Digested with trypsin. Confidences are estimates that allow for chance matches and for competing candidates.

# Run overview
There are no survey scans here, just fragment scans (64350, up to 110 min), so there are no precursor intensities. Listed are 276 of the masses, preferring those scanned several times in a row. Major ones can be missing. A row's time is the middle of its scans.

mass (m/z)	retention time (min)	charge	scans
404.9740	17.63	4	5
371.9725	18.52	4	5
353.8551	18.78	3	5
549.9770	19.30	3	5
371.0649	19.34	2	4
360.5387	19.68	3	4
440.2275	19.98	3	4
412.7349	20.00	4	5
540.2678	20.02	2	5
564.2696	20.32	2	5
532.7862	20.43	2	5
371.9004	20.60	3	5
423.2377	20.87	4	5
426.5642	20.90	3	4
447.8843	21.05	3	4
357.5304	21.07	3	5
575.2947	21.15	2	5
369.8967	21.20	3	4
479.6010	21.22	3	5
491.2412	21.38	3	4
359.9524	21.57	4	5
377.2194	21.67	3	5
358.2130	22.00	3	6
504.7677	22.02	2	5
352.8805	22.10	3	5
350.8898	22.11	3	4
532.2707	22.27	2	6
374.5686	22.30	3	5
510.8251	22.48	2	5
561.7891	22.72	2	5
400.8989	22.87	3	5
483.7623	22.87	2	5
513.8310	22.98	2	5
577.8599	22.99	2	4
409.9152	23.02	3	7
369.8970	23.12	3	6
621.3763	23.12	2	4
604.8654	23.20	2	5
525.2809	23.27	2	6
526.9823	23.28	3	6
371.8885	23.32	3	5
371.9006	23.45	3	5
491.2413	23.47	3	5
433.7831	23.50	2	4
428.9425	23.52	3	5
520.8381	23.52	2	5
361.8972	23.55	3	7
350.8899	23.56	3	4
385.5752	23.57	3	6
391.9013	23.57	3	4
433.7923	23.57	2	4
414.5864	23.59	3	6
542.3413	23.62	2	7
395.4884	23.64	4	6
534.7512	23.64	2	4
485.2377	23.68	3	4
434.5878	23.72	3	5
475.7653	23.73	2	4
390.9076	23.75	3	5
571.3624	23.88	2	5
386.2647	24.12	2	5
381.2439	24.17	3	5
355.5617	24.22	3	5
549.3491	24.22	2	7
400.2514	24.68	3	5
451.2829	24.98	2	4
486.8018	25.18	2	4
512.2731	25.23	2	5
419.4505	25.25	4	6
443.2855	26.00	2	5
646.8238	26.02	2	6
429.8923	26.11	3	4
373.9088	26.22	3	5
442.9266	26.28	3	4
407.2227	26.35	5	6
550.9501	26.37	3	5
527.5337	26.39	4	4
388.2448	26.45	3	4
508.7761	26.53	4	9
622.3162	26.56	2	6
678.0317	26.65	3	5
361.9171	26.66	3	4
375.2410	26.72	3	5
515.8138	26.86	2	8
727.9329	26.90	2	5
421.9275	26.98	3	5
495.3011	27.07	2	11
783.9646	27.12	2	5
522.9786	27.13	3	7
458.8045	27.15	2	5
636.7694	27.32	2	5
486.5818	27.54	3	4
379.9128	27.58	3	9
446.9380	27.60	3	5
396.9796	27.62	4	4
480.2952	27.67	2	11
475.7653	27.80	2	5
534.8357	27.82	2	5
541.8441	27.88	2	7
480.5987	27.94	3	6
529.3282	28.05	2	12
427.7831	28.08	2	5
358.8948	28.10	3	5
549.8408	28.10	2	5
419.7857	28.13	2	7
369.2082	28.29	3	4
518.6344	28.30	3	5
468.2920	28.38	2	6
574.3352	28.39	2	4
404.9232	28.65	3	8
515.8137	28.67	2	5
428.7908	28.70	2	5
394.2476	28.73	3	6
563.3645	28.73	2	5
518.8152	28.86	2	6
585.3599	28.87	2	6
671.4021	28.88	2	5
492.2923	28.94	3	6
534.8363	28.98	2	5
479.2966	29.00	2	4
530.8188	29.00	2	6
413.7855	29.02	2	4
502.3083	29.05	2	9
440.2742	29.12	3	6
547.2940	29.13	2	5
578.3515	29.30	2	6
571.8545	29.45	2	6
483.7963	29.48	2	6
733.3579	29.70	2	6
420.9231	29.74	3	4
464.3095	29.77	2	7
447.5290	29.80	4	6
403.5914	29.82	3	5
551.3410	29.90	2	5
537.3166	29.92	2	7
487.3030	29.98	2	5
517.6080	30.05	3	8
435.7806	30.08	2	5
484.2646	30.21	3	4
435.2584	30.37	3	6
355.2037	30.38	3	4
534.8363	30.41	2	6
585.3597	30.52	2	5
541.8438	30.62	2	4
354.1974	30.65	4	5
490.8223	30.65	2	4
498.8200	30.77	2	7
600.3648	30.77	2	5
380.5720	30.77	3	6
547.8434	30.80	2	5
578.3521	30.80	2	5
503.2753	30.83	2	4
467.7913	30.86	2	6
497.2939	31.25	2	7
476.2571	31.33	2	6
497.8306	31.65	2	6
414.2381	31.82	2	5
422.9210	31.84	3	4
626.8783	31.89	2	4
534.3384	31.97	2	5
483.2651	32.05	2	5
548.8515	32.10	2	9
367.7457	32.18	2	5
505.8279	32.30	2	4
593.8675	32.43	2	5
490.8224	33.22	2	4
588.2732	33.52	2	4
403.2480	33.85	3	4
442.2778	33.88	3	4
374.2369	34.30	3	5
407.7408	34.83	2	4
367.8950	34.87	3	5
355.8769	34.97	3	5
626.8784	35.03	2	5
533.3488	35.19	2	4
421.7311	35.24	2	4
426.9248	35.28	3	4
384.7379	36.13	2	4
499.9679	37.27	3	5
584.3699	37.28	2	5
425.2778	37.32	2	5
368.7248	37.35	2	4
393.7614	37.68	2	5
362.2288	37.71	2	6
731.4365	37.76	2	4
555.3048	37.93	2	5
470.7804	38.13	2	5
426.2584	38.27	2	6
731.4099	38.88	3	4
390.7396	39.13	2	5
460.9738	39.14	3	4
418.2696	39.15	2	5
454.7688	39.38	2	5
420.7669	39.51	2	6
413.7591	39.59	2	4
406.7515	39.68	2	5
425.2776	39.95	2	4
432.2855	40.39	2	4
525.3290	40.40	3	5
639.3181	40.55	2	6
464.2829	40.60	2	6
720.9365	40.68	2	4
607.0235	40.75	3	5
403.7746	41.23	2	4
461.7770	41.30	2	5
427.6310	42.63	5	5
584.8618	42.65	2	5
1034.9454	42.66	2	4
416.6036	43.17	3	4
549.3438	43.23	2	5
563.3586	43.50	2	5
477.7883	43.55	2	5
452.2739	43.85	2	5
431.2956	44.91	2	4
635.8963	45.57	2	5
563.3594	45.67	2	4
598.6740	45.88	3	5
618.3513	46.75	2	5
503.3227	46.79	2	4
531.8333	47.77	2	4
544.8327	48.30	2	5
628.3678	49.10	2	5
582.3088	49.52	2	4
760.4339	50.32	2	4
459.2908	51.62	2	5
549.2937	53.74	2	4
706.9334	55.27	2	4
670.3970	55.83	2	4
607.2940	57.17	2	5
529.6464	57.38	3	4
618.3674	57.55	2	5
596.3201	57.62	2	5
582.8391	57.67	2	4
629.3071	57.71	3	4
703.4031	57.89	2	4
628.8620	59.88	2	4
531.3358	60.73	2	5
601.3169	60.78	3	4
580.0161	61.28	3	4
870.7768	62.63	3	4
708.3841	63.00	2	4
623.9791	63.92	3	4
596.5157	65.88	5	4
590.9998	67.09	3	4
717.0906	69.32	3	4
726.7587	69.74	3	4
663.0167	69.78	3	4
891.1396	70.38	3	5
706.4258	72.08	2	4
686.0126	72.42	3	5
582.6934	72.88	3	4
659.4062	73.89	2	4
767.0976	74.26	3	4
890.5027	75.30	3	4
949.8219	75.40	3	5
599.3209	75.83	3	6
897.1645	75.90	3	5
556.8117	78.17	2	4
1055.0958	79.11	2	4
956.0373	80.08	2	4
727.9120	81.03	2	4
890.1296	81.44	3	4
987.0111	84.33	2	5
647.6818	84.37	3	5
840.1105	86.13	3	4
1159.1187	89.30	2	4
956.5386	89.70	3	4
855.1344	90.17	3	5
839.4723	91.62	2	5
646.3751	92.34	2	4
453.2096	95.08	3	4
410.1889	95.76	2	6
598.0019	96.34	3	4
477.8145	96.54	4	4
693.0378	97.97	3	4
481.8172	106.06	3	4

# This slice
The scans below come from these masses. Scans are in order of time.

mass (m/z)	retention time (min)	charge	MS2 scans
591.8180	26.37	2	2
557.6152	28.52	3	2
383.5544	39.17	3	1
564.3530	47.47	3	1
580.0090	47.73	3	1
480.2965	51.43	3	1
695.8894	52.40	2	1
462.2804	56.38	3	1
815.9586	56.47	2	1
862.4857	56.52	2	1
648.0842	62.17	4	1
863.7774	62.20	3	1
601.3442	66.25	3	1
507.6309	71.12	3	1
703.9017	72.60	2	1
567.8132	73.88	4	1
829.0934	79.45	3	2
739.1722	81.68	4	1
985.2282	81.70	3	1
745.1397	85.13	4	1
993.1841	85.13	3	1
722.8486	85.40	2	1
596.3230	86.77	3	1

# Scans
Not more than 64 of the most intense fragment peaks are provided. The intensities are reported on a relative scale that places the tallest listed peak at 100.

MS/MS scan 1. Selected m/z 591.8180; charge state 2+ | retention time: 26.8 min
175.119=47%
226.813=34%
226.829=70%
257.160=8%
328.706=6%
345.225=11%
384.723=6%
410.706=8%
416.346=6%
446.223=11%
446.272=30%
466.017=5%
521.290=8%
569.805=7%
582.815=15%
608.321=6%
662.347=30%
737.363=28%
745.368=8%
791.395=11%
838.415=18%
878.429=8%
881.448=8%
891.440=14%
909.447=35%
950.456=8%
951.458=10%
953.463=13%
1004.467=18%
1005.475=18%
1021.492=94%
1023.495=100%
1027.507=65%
Likeliest peptide: [+304.2071]-SESETAVR
Conf.: firm, 99%
Alternative assignments: none close
Explained peaks:
ion	m/z
y1+	175.119
y2-NH3+	257.160
y3+	345.225
y4+	446.272
b2+	521.290
prec-H2O++	582.815
b3+	608.321
y6+	662.347
b4+	737.363
y7+	791.395
b5+	838.415
a6+	881.448
b6-H2O+	891.440
b6+	909.447

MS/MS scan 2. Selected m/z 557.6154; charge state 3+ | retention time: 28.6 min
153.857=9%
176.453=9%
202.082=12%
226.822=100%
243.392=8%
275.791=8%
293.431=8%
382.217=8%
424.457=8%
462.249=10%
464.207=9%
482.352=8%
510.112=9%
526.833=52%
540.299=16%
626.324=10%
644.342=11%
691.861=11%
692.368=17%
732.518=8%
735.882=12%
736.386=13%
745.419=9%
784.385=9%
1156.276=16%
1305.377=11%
Likeliest peptide: no confident match

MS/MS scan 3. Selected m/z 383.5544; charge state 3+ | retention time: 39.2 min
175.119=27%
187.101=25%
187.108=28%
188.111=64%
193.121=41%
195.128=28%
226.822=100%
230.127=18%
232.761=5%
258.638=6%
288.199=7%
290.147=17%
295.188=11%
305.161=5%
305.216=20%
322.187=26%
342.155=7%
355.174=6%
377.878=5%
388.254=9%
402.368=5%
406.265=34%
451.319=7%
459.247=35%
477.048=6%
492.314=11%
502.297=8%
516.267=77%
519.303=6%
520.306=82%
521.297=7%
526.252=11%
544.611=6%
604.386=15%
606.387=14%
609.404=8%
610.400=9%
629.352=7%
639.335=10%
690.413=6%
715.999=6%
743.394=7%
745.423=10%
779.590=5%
Likeliest peptide: [+304.2071]-TNIGHFR
Conf.: firm, 99%
Alternative assignments: none close
Explained peaks:
ion	m/z
y1+	175.119
y3++	230.127
y4++	258.638
y2-NH3+	305.161
intact tag	305.216
y2+	322.187
int(GHF)	342.155
prec-NH3+++	377.878
b1+	406.265
y3+	459.247
a2+	492.314
b2-H2O+	502.297
y4+	516.267
b2+	520.306
y5+	629.352
b4+	690.413
y6+	743.394

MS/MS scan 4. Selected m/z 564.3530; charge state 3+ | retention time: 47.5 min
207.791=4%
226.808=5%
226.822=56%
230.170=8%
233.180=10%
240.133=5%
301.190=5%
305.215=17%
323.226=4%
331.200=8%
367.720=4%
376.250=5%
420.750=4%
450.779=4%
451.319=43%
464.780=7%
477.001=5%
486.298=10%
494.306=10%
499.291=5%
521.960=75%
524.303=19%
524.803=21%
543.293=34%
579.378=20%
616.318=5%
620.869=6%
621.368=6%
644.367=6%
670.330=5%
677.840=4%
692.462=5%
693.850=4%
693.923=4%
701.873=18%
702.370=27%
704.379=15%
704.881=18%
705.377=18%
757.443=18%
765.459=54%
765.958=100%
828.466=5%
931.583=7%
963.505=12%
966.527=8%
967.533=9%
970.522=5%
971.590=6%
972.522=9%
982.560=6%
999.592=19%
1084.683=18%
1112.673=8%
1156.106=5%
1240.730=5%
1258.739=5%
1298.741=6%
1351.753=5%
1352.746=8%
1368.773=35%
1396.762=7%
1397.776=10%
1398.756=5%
Likeliest peptide: [+304.2071]-AREVPAAIQK[+304.2071]
Conf.: firm, 99%
Alternative assignments: none close
Explained peaks:
ion	m/z
intact tag	305.215
b3++	331.200
b1+	376.250
b5-NH3++	420.750
y1+	451.319
b6++	464.780
y2+	579.378
b9++	620.869
b9++ 13C	621.368
b3-NH3+	644.367
y3+	692.462
y6+	931.583
a7+	971.590
b7-NH3+	982.560
b7+	999.592
a8+	1084.683
b8+	1112.673
b9+	1240.730

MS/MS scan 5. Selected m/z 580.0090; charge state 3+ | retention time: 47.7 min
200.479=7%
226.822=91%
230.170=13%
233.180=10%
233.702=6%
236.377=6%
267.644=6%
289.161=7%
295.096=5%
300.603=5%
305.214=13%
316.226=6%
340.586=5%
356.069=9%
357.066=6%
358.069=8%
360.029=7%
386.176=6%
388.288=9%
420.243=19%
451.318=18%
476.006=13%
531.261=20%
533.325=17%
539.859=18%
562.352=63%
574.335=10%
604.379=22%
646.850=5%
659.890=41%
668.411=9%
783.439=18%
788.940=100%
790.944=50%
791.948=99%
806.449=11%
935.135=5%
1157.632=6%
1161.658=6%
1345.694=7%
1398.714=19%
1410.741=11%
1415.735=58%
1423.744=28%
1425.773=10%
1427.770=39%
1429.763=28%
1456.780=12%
Likeliest peptide: [+304.2071]-DLLK[+304.2071]EQNNR
Conf.: firm, 99%
Alternative assignments: none close
Explained peaks:
ion	m/z
y2+	289.161
intact tag	305.214
y3-NH3+	386.176
b1+	420.243
y4+	531.261
b2+	533.325
b4++	539.859
prec-NH3+++	574.335
b5++	604.379
y8++	659.890
b6++	668.411

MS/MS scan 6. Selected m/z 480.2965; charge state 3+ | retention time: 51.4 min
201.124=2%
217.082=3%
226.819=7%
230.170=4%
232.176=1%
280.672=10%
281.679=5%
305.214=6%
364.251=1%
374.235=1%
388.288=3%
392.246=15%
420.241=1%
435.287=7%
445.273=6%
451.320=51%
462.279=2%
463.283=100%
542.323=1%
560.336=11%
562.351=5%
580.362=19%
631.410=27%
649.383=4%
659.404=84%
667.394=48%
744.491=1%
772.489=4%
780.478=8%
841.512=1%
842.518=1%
Likeliest peptide: [+304.2071]-SAPVISEK[+304.2071]
Conf.: firm, 99%
Alternative assignments: none close
Explained peaks:
ion	m/z
int(IS)	201.124
int(SE)	217.082
y2-H2O++	281.679
intact tag	305.214
a1+	364.251
b1+	392.246
a2+	435.287
b2-H2O+	445.273
y1+	451.320
b2+	463.283
b3-H2O+	542.323
b3+	560.336
y2-H2O+	562.351
y2+	580.362
a4+	631.410
y3-H2O+	649.383
b4+	659.404
y3+	667.394
a5+	744.491
b5+	772.489
y4+	780.478
b6-H2O+	841.512
b6-H2O+ 13C	842.518

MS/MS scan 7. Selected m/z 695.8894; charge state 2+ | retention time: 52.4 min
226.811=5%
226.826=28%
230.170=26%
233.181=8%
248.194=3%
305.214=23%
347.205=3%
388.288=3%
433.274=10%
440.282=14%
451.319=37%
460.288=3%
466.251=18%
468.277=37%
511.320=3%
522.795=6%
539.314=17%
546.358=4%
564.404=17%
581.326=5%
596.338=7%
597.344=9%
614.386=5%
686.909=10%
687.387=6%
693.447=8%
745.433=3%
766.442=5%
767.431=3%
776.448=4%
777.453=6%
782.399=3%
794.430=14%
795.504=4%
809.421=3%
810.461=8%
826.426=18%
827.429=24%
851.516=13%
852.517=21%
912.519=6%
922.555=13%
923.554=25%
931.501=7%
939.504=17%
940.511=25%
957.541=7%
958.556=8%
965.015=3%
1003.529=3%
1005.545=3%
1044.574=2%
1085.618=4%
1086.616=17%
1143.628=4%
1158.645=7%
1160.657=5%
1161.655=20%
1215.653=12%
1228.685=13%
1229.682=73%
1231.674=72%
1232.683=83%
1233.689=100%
Likeliest peptide: [+304.2071]-FENVHLATR
Conf.: good, 90%
Alternative assignments: none close
Explained peaks:
ion	m/z
intact tag	305.214
y3+	347.205
y4+	460.288
b5++	466.251
b6++	522.795
b2+	581.326
y5+	597.344
prec-NH3++	687.387
a4+	766.442
b4+	794.430
y7+	810.461
b5+	931.501
y8+	939.504
b6+	1044.574
Likely also present: [+304.2071]-YAGTELK[+304.2071], 2+, precursor 695.42. Ions: y1+ 451.319, b2+ 539.314, y2+ 564.404, b3+ 596.338, y3+ 693.447, b5+ 826.426, y5+ 851.516, y6+ 922.555

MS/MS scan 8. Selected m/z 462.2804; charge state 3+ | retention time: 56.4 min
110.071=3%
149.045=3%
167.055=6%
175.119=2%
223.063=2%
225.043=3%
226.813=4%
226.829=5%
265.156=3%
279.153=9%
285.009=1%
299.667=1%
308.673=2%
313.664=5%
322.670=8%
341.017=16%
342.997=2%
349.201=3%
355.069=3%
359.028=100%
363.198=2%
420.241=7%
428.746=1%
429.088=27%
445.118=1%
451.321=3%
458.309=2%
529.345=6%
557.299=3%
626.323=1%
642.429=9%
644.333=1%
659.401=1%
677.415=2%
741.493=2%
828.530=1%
Likeliest peptide: [+304.2071]-DHSVLAVAIR
Conf.: firm, 99%
Alternative assignments: none close
Explained peaks:
ion	m/z
imm. H	110.071
y1+	175.119
b2++	279.153
b3-H2O++	313.664
b3++	322.670
b4-H2O++	363.198
b1+	420.241
b5++	428.746
y4+	458.309
y5+	529.345
b2+	557.299
b3-H2O+	626.323
y6+	642.429
b3+	644.333
y7+	741.493
y8+	828.530

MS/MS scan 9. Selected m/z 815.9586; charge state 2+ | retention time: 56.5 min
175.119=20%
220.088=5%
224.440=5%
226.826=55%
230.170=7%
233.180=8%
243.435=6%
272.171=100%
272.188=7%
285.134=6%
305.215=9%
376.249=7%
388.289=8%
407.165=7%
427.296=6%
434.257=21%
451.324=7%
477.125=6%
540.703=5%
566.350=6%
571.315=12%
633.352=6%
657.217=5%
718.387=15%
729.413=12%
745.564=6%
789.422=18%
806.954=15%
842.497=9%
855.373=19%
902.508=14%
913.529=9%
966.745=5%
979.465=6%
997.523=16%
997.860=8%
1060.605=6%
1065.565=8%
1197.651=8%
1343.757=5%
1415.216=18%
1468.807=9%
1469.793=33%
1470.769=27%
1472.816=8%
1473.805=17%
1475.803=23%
Likeliest peptide: [+304.2071]-EHFAIYK[+304.2071]D
Conf.: firm, 99%
Alternative assignments: none close
Explained peaks:
ion	m/z
intact tag	305.215
b1+	434.257
y2+	566.350
b2+	571.315
b3+	718.387
y3+	729.413
b4+	789.422
prec-H2O++	806.954
y4+	842.497
b5+	902.508
y5+	913.529
y6+	1060.605
b6+	1065.565
y7+	1197.651

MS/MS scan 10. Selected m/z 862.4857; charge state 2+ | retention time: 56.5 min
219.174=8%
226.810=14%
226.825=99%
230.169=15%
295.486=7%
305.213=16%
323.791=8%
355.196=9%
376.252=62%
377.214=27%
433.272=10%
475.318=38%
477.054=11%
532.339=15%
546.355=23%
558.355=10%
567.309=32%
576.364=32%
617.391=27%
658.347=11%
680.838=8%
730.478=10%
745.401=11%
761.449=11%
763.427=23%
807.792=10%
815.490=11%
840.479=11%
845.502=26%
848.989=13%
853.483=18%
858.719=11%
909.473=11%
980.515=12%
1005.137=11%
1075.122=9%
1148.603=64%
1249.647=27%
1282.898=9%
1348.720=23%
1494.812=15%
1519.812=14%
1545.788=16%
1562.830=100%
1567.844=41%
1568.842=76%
Likeliest peptide: [+304.2071]-AVTPAAYATGQTLR
Conf.: good, 90%
Alternative assignments: none close
Explained peaks:
ion	m/z
intact tag	305.213
b1+	376.252
b2+	475.318
b3-H2O+	558.355
b3+	576.364
y6-NH3+	658.347
b6+	815.490
prec-H2O++	853.483
y8+	909.473
y9+	980.515
y11+	1148.603
y12+	1249.647
y13+	1348.720

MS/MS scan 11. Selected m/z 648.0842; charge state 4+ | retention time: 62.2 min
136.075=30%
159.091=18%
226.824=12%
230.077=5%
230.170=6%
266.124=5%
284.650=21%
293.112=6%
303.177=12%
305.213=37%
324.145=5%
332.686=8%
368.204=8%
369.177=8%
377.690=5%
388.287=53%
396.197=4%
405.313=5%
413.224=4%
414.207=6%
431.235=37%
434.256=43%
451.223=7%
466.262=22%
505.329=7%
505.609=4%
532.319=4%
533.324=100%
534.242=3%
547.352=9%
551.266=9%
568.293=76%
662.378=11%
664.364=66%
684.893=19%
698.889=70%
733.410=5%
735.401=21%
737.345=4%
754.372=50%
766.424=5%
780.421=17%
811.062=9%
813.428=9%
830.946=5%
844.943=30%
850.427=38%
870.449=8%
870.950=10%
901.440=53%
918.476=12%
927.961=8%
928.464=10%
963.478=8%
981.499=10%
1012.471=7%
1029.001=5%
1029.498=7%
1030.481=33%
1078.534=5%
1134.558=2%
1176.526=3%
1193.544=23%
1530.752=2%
Likeliest peptide: [+304.2071]-EVMADNK[+304.2071]YEFWHQQR
Conf.: firm, 99%
Alternative assignments: none close
Explained peaks:
ion	m/z
imm. Y	136.075
imm. W	159.091
int(DN)	230.077
int(HQ)	266.124
y4++	284.650
int(YE)	293.112
y2+	303.177
intact tag	305.213
int(WH)	324.145
y5-NH3++	369.177
y5++	377.690
y3-H2O+	413.224
y3-NH3+	414.207
y3+	431.235
b1+	434.256
y6++	451.223
a2+	505.329
b2+	533.324
int(NK[+304.2071])	547.352
y4-NH3+	551.266
y4+	568.293
int(DNK[+304.2071])	662.378
b3+	664.364
b7++	698.889
int(ADNK[+304.2071])	733.410
b4+	735.401
y5-NH3+	737.345
y5+	754.372
b8++	780.421
y9++	813.428
b9++	844.943
b5+	850.427
y10++	870.449
y10++ 13C	870.950
y6+	901.440
b10++	918.476
y11++	927.961
y11++ 13C	928.464
y12++	963.478
y7-H2O+	1012.471
y13++	1029.001
y13++ 13C	1029.498
y7+	1030.481
y14++	1078.534
y8-NH3+	1176.526
y8+	1193.544

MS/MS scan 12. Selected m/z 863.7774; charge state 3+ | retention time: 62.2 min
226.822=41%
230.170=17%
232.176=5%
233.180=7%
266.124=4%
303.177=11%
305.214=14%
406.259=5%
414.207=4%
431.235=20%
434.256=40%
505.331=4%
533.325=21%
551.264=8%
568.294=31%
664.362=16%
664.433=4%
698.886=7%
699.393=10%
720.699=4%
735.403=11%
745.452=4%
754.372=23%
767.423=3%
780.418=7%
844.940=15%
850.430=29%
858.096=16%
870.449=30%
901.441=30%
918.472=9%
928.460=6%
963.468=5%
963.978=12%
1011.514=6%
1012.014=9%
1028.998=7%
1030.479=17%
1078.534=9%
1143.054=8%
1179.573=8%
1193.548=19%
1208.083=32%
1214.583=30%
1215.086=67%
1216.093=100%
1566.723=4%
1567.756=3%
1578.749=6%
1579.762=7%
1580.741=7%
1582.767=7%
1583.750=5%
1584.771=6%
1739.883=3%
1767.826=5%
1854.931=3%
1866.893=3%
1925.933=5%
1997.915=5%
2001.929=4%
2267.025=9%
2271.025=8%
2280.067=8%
The same neutral mass as scan 11, at another charge and at about the same time. Shared peaks include that scan's y5+, y6+, y7+, y8+, y10++, y12++, y13++ and y14++.
Likeliest peptide: [+304.2071]-EVMADNK[+304.2071]YEFWHQQR
Conf.: firm, 99%
Alternative assignments: none close
Explained peaks:
ion	m/z
int(HQ)	266.124
y2+	303.177
intact tag	305.214
a1+	406.259
y3-NH3+	414.207
y3+	431.235
b1+	434.256
a2+	505.331
b2+	533.325
y4-NH3+	551.264
y4+	568.294
b3+	664.362
b7++	698.886
b7++ 13C	699.393
b4+	735.403
y5+	754.372
b8++	780.418
b9++	844.940
b5+	850.430
prec-NH3+++	858.096
y10++	870.449
y6+	901.441
b10++	918.472
y12++	963.468
b11++	1011.514
b11++ 13C	1012.014
y13++	1028.998
y7+	1030.479
y14++	1078.534
y8+	1193.548
y10+	1739.883
y11+	1854.931
y12+	1925.933

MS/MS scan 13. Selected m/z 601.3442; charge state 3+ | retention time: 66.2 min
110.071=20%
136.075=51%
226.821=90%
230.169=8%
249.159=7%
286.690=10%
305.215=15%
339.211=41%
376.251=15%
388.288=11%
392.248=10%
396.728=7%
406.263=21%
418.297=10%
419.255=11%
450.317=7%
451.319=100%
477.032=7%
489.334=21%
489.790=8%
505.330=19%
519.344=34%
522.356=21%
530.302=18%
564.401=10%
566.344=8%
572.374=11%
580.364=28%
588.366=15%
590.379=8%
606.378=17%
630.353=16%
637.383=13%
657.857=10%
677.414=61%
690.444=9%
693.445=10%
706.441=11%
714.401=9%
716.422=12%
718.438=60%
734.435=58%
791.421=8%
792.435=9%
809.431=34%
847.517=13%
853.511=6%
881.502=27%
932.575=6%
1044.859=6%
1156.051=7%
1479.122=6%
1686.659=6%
Likeliest peptide: [+304.2071]-TISQLYDPEK[+304.2071]
Conf.: firm, 99%
Alternative assignments: none close
Explained peaks:
ion	m/z
imm. Y	136.075
intact tag	305.215
y3++	339.211
y4++	396.728
b1+	406.263
y1+	451.319
b2+	519.344
y2+	580.364
b3-H2O+	588.366
b3+	606.378
y3+	677.414
a4+	706.441
b4-H2O+	716.422
b4+	734.435
y4+	792.435
b5+	847.517

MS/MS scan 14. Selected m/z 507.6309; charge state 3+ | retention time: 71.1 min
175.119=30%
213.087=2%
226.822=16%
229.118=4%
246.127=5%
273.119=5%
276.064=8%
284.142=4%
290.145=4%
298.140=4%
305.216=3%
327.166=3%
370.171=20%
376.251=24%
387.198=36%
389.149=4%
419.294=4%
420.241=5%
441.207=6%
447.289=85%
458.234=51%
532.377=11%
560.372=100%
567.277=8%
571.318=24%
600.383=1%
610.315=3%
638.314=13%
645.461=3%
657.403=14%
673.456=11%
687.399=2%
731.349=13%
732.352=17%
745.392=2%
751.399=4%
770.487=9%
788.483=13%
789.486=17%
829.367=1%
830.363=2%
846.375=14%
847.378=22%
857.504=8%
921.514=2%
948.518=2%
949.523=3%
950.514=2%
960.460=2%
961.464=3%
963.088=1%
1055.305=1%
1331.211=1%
Likeliest peptide: [+304.2071]-DM[+15.9949]ALIGQALIR
Conf.: good, 90%
Alternative assignments: none close
Explained peaks:
ion	m/z
y1+	175.119
intact tag	305.216
b1+	420.241
b2+	567.277
y5+	600.383
a3+	610.315
b3+	638.314
y6+	657.403
b4-CH4SO+	687.399
b4+	751.399
y7+	770.487
b6-CH4SO+	857.504
b6+	921.514
Likely also present: [+304.2071]-AALIDC[+57.0215]LAPDR, 3+, precursor 506.95. Ions: y2+ 290.145, y3+ 387.198, b2+ 447.289, y4+ 458.234, b3+ 560.372, y5+ 571.318, b4+ 673.456, y6+ 731.349, b5+ 788.483, y7+ 846.375, b6+ 948.518

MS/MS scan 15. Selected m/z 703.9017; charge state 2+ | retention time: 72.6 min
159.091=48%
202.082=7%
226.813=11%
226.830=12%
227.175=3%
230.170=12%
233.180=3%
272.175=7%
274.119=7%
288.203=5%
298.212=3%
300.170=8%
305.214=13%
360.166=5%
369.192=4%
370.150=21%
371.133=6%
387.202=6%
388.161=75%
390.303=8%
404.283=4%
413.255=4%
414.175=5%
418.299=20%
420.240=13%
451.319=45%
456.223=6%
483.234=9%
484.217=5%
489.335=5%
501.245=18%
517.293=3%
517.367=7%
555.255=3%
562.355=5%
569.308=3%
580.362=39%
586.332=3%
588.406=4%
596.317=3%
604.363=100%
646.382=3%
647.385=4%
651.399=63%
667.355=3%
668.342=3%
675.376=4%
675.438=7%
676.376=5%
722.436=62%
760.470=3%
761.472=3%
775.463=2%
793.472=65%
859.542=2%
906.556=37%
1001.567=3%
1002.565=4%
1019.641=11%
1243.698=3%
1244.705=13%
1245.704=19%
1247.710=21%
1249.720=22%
Likeliest peptide: NSWLLAAAEK[+304.2071]
Conf.: firm, 99%
Alternative assignments: none close
Explained peaks:
ion	m/z
imm. W	159.091
b2+	202.082
int(LL)	227.175
int(WL-CO)	272.175
int(SW)	274.119
int(LLA)	298.212
int(WL)	300.170
intact tag	305.214
a3+	360.166
int(SWL-H2O)	369.192
b3-H2O+	370.150
b3-NH3+	371.133
int(SWL)	387.202
b3+	388.161
int(WLL)	413.255
y1+	451.319
b4-H2O+	483.234
b4-NH3+	484.217
b4+	501.245
y2-H2O+	562.355
y2+	580.362
b5-H2O+	596.317
y3+	651.399
b6-H2O+	667.355
b6-NH3+	668.342
y4+	722.436
y5-H2O+	775.463
y5+	793.472
y6+	906.556
y7+	1019.641

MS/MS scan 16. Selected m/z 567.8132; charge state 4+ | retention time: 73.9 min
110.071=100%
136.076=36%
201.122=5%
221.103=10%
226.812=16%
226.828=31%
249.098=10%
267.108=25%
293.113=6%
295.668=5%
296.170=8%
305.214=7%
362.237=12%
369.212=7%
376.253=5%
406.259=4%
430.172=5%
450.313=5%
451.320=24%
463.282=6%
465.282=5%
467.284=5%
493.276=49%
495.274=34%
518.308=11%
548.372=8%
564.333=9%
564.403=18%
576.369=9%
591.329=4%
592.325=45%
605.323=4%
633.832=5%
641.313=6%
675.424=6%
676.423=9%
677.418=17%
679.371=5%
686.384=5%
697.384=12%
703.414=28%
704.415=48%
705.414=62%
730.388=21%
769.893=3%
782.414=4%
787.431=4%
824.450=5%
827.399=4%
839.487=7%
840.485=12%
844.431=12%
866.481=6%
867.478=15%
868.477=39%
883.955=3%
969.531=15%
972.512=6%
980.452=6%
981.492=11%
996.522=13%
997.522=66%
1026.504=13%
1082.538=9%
Likeliest peptide: [+304.2071]-ASEIPSIAITHNPDVFPR
Conf.: firm, 99%
Alternative assignments: none close
Explained peaks:
ion	m/z
imm. H	110.071
intact tag	305.214
int(PSIA)	369.212
b1+	376.253
b2+	463.282
y4+	518.308
a3+	564.333
b3+	592.325
y11++	633.832
a4+	677.418
b4+	705.414
y6+	730.388
y14++	782.414
y7-NH3+	827.399
y7+	844.431
y8+	981.492
y9+	1082.538

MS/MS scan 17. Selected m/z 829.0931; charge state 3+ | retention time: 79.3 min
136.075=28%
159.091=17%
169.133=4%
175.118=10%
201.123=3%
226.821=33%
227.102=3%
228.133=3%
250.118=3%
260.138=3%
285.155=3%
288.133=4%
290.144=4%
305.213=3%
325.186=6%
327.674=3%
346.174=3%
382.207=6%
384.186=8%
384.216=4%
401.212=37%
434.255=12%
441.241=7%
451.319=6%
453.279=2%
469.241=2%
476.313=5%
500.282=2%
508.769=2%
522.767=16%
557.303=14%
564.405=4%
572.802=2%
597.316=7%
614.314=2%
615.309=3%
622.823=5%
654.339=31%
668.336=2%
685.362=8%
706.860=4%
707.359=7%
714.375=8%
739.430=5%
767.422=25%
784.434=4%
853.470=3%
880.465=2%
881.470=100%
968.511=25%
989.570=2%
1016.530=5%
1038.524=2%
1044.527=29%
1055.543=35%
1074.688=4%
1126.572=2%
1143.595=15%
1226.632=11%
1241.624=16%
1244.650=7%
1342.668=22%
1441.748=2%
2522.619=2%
Likeliest peptide: [+304.2071]-EYGLNYVTWSSPVQGVPER
Conf.: firm, 99%
Alternative assignments: none close
Explained peaks:
ion	m/z
imm. Y	136.075
imm. W	159.091
y1+	175.118
int(VT)	201.123
int(PE)	227.102
int(LN)	228.133
int(TW-CO)	260.138
int(GLN)	285.155
int(TW)	288.133
intact tag	305.213
int(PVQ)	325.186
int(PVQG)	382.207
y3-NH3+	384.186
y3+	401.212
b1+	434.255
y8++	441.241
y4+	500.282
y5+	557.303
b2+	597.316
b3+	654.339
y6-NH3+	668.336
y6+	685.362
a4+	739.430
b4+	767.422
y7+	784.434
a5+	853.470
b5+	881.470
y9+	968.511
a6+	1016.530
y10-NH3+	1038.524
b6+	1044.527
y10+	1055.543
b7-NH3+	1126.572
b7+	1143.595
b8-H2O+	1226.632
y11+	1241.624
b8+	1244.650
y12+	1342.668
y13+	1441.748

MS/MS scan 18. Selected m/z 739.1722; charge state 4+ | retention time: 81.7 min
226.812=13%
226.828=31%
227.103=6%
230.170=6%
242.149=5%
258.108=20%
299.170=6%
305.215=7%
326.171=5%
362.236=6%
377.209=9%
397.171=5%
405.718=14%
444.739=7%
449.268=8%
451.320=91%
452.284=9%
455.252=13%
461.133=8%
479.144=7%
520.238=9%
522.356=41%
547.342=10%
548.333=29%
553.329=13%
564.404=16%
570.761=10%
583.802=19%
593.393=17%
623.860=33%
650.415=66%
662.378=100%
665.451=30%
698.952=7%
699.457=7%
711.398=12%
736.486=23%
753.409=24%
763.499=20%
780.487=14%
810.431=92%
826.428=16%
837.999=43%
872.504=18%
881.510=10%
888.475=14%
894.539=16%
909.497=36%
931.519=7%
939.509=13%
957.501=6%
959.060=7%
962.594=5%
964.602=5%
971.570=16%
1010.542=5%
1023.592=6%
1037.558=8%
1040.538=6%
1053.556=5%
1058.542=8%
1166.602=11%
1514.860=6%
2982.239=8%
Likeliest peptide: [+304.2071]-FTAEGVQEIDYK[+304.2071]DIATLK[+304.2071]
Conf.: firm, 99%
Alternative assignments: none close
Explained peaks:
ion	m/z
int(AEG)	258.108
intact tag	305.215
y1+	451.320
b1+	452.284
b2+	553.329
y2+	564.404
y3+	665.451
y7++	698.952
y7++ 13C	699.457
int(DYK[+304.2071])	711.398
y4+	736.486
b4+	753.409
y8++	780.487
b5+	810.431
int(DYK[+304.2071]D)	826.428
y9++	837.999
a6+	881.510
y10++	894.539
b6+	909.497
y11++	959.060
y6+	964.602
b7+	1037.558
b8+	1166.602

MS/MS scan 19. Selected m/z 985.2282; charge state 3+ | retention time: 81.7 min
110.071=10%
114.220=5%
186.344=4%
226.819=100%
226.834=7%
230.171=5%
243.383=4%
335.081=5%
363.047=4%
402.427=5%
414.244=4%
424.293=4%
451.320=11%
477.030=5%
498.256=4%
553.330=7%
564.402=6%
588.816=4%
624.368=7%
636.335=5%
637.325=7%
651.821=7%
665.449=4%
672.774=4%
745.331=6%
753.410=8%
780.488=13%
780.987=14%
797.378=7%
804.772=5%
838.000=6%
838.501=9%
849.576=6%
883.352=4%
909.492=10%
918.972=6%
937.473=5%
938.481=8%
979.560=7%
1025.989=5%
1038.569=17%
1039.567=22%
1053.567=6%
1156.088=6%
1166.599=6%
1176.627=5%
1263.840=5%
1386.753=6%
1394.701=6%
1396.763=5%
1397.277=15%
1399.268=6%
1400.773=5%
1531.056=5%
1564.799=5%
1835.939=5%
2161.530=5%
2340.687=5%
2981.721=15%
Same neutral mass as scan 18, at another charge and at about the same time. Recurring here: that scan's b4+, b6+, b8+, y1+, y2+, y3+, y8++ and y9++.
Likeliest peptide: [+304.2071]-FTAEGVQEIDYK[+304.2071]DIATLK[+304.2071]
Conf.: firm, 99%
Alternative assignments: none close
Explained peaks:
ion	m/z
a1+	424.293
y1+	451.320
b2+	553.330
y2+	564.402
b3+	624.368
y3+	665.449
b4+	753.410
y8++	780.488
y8++ 13C	780.987
y9++	838.000
y9++ 13C	838.501
y5+	849.576
b6+	909.492
prec-NH3+++	979.560
b8+	1166.599
b10+	1394.701
Likely also present: [+304.2071]-MAEGPFPEHYEPFETPLGTNPLHPNVISNPAAR, 4+, precursor 984.24. Ions: y4+ 414.244, b3+ 636.335, b6+ 937.473, y10+ 1038.569

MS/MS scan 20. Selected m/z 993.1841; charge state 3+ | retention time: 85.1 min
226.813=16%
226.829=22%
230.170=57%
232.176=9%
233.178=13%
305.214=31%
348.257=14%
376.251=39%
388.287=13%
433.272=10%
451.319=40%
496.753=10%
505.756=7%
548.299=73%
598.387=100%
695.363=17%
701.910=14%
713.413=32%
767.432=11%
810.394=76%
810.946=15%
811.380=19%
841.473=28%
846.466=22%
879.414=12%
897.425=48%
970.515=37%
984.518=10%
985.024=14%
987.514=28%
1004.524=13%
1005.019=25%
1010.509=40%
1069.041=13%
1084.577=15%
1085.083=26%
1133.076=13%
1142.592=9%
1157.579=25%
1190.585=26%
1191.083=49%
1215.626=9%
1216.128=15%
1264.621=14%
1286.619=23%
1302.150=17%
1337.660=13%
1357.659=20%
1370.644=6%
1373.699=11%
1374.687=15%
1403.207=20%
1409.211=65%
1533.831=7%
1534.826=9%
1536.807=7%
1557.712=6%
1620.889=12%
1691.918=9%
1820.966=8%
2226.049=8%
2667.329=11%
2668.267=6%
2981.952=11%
Likeliest peptide: [+304.2071]-AGDFDSLFEASMK[+304.2071]EQDFK[+304.2071]
Conf.: firm, 99%
Alternative assignments: none close
Explained peaks:
ion	m/z
intact tag	305.214
a1+	348.257
b1+	376.251
b2+	433.272
y1+	451.319
b3+	548.299
y2+	598.387
b4+	695.363
y6++	701.910
y3+	713.413
y7++	767.432
b5+	810.394
y8++	810.946
y4+	841.473
y9++	846.466
b6-H2O+	879.414
b6+	897.425
y5+	970.515
y11++	984.518
y11++ 13C	985.024
prec-NH3+++	987.514
b13++	1004.524
b13++ 13C	1005.019
b7+	1010.509
b14++	1069.041
y13++	1084.577
y13++ 13C	1085.083
b15++	1133.076
b8+	1157.579
b16++	1190.585
b16++ 13C	1191.083
y15++	1215.626
y15++ 13C	1216.128
y16-NH3++	1264.621
b9+	1286.619
b10+	1357.659
b12-H2O+	1557.712
y8+	1620.889
y9+	1691.918
y10+	1820.966

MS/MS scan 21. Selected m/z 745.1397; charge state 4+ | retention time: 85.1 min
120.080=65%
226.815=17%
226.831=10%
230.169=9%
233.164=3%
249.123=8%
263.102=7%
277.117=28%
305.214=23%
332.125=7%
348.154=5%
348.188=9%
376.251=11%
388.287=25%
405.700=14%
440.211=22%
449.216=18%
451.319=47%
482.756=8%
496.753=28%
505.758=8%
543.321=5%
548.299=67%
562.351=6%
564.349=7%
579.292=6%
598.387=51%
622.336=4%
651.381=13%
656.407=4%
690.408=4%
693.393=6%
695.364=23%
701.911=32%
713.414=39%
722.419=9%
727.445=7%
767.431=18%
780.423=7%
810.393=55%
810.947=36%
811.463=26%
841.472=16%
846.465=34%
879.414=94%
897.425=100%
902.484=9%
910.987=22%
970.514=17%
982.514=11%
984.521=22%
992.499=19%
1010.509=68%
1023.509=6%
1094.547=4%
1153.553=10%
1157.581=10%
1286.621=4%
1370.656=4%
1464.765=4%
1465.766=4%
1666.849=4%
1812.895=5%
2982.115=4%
The same neutral mass as scan 20, in a different charge state and at about the same time. Recurring here: scan 20's y3+, y4+, y5+, y6++, y7++, y8++, y9++ and y11++.
Likeliest peptide: [+304.2071]-AGDFDSLFEASMK[+304.2071]EQDFK[+304.2071]
Conf.: firm, 99%
Alternative assignments: none close
Explained peaks:
ion	m/z
imm. F	120.080
int(FE-CO)	249.123
int(DF)	263.102
int(FE)	277.117
intact tag	305.214
int(FEA)	348.154
int(SLF)	348.188
b1+	376.251
y1+	451.319
b3+	548.299
int(K[+304.2071]E)	562.351
int(MK[+304.2071])	564.349
y2+	598.387
int(SMK[+304.2071])	651.381
int(K[+304.2071]EQ)	690.408
y6-NH3++	693.393
b4+	695.364
y6++	701.911
y3+	713.414
int(ASMK[+304.2071])	722.419
y7++	767.431
int(SMK[+304.2071]E)	780.423
b5+	810.393
y8++	810.947
y4+	841.472
y9++	846.465
b6-H2O+	879.414
b6+	897.425
y10++	910.987
y5+	970.514
a7+	982.514
y11++	984.521
b7-H2O+	992.499
b7+	1010.509
b8+	1157.581
b9+	1286.621

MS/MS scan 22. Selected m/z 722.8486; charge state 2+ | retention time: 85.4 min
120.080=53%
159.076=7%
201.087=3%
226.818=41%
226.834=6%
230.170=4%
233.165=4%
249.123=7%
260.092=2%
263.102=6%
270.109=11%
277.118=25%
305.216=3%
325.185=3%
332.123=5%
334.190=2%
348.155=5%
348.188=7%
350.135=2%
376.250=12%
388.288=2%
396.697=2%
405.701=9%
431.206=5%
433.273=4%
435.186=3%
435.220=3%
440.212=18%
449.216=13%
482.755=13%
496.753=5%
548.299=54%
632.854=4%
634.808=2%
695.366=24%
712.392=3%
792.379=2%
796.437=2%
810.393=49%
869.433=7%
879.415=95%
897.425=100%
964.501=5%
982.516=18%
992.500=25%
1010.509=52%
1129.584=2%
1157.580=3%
Likeliest peptide: no reliable match

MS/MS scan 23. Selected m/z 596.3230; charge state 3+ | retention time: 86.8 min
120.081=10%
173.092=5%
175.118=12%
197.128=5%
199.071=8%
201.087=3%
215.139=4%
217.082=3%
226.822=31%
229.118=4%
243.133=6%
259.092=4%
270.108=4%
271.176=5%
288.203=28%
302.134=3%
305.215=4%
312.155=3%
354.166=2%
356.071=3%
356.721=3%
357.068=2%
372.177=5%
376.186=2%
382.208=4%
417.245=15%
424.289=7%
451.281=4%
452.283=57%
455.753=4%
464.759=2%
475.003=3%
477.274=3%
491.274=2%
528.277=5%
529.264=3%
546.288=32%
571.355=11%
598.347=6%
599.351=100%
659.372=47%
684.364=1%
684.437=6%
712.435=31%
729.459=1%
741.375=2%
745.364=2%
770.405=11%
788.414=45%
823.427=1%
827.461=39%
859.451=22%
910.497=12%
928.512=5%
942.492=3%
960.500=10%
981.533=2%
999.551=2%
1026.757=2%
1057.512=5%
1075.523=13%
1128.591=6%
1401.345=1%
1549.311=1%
Likeliest peptide: [+304.2071]-FFIDTAEIEEIR
Conf.: firm, 99%
Alternative assignments: none close
Explained peaks:
ion	m/z
imm. F	120.081
int(TA)	173.092
y1+	175.118
int(DT-H2O)	199.071
int(AE)	201.087
int(EI-CO)	215.139
int(DT)	217.082
int(ID)	229.118
int(EI)	243.133
int(EE)	259.092
y2-NH3+	271.176
y2+	288.203
int(TAE)	302.134
intact tag	305.215
int(EIE-H2O)	354.166
int(EIE)	372.177
int(FID)	376.186
y3+	417.245
a1+	424.289
b1+	452.283
y4-H2O+	528.277
y4-NH3+	529.264
y4+	546.288
a2+	571.355
b2+	599.351
y5+	659.372
a3+	684.437
b3+	712.435
y6-H2O+	770.405
y6+	788.414
b4+	827.461
y7+	859.451
b5-H2O+	910.497
b5+	928.512
y8-H2O+	942.492
y8+	960.500
b6-H2O+	981.533
b6+	999.551
y9-H2O+	1057.512
y9+	1075.523
b7+	1128.591

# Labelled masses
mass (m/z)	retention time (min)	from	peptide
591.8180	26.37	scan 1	[+304.2071]-SESETAVR
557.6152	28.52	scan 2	unassigned
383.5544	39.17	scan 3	[+304.2071]-TNIGHFR
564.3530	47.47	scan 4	[+304.2071]-AREVPAAIQK[+304.2071]
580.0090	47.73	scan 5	[+304.2071]-DLLK[+304.2071]EQNNR
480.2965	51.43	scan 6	[+304.2071]-SAPVISEK[+304.2071]
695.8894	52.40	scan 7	[+304.2071]-FENVHLATR
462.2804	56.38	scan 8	[+304.2071]-DHSVLAVAIR
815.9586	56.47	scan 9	[+304.2071]-EHFAIYK[+304.2071]D
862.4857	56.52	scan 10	[+304.2071]-AVTPAAYATGQTLR
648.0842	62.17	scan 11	[+304.2071]-EVMADNK[+304.2071]YEFWHQQR
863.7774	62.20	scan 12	[+304.2071]-EVMADNK[+304.2071]YEFWHQQR
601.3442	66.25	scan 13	[+304.2071]-TISQLYDPEK[+304.2071]
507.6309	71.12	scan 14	[+304.2071]-DM[+15.9949]ALIGQALIR
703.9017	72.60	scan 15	NSWLLAAAEK[+304.2071]
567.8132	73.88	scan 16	[+304.2071]-ASEIPSIAITHNPDVFPR
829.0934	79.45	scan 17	[+304.2071]-EYGLNYVTWSSPVQGVPER
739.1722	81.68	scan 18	[+304.2071]-FTAEGVQEIDYK[+304.2071]DIATLK[+304.2071]
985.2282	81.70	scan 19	[+304.2071]-FTAEGVQEIDYK[+304.2071]DIATLK[+304.2071]
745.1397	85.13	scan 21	[+304.2071]-AGDFDSLFEASMK[+304.2071]EQDFK[+304.2071]
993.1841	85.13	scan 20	[+304.2071]-AGDFDSLFEASMK[+304.2071]EQDFK[+304.2071]
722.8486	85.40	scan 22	unassigned
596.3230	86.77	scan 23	[+304.2071]-FFIDTAEIEEIR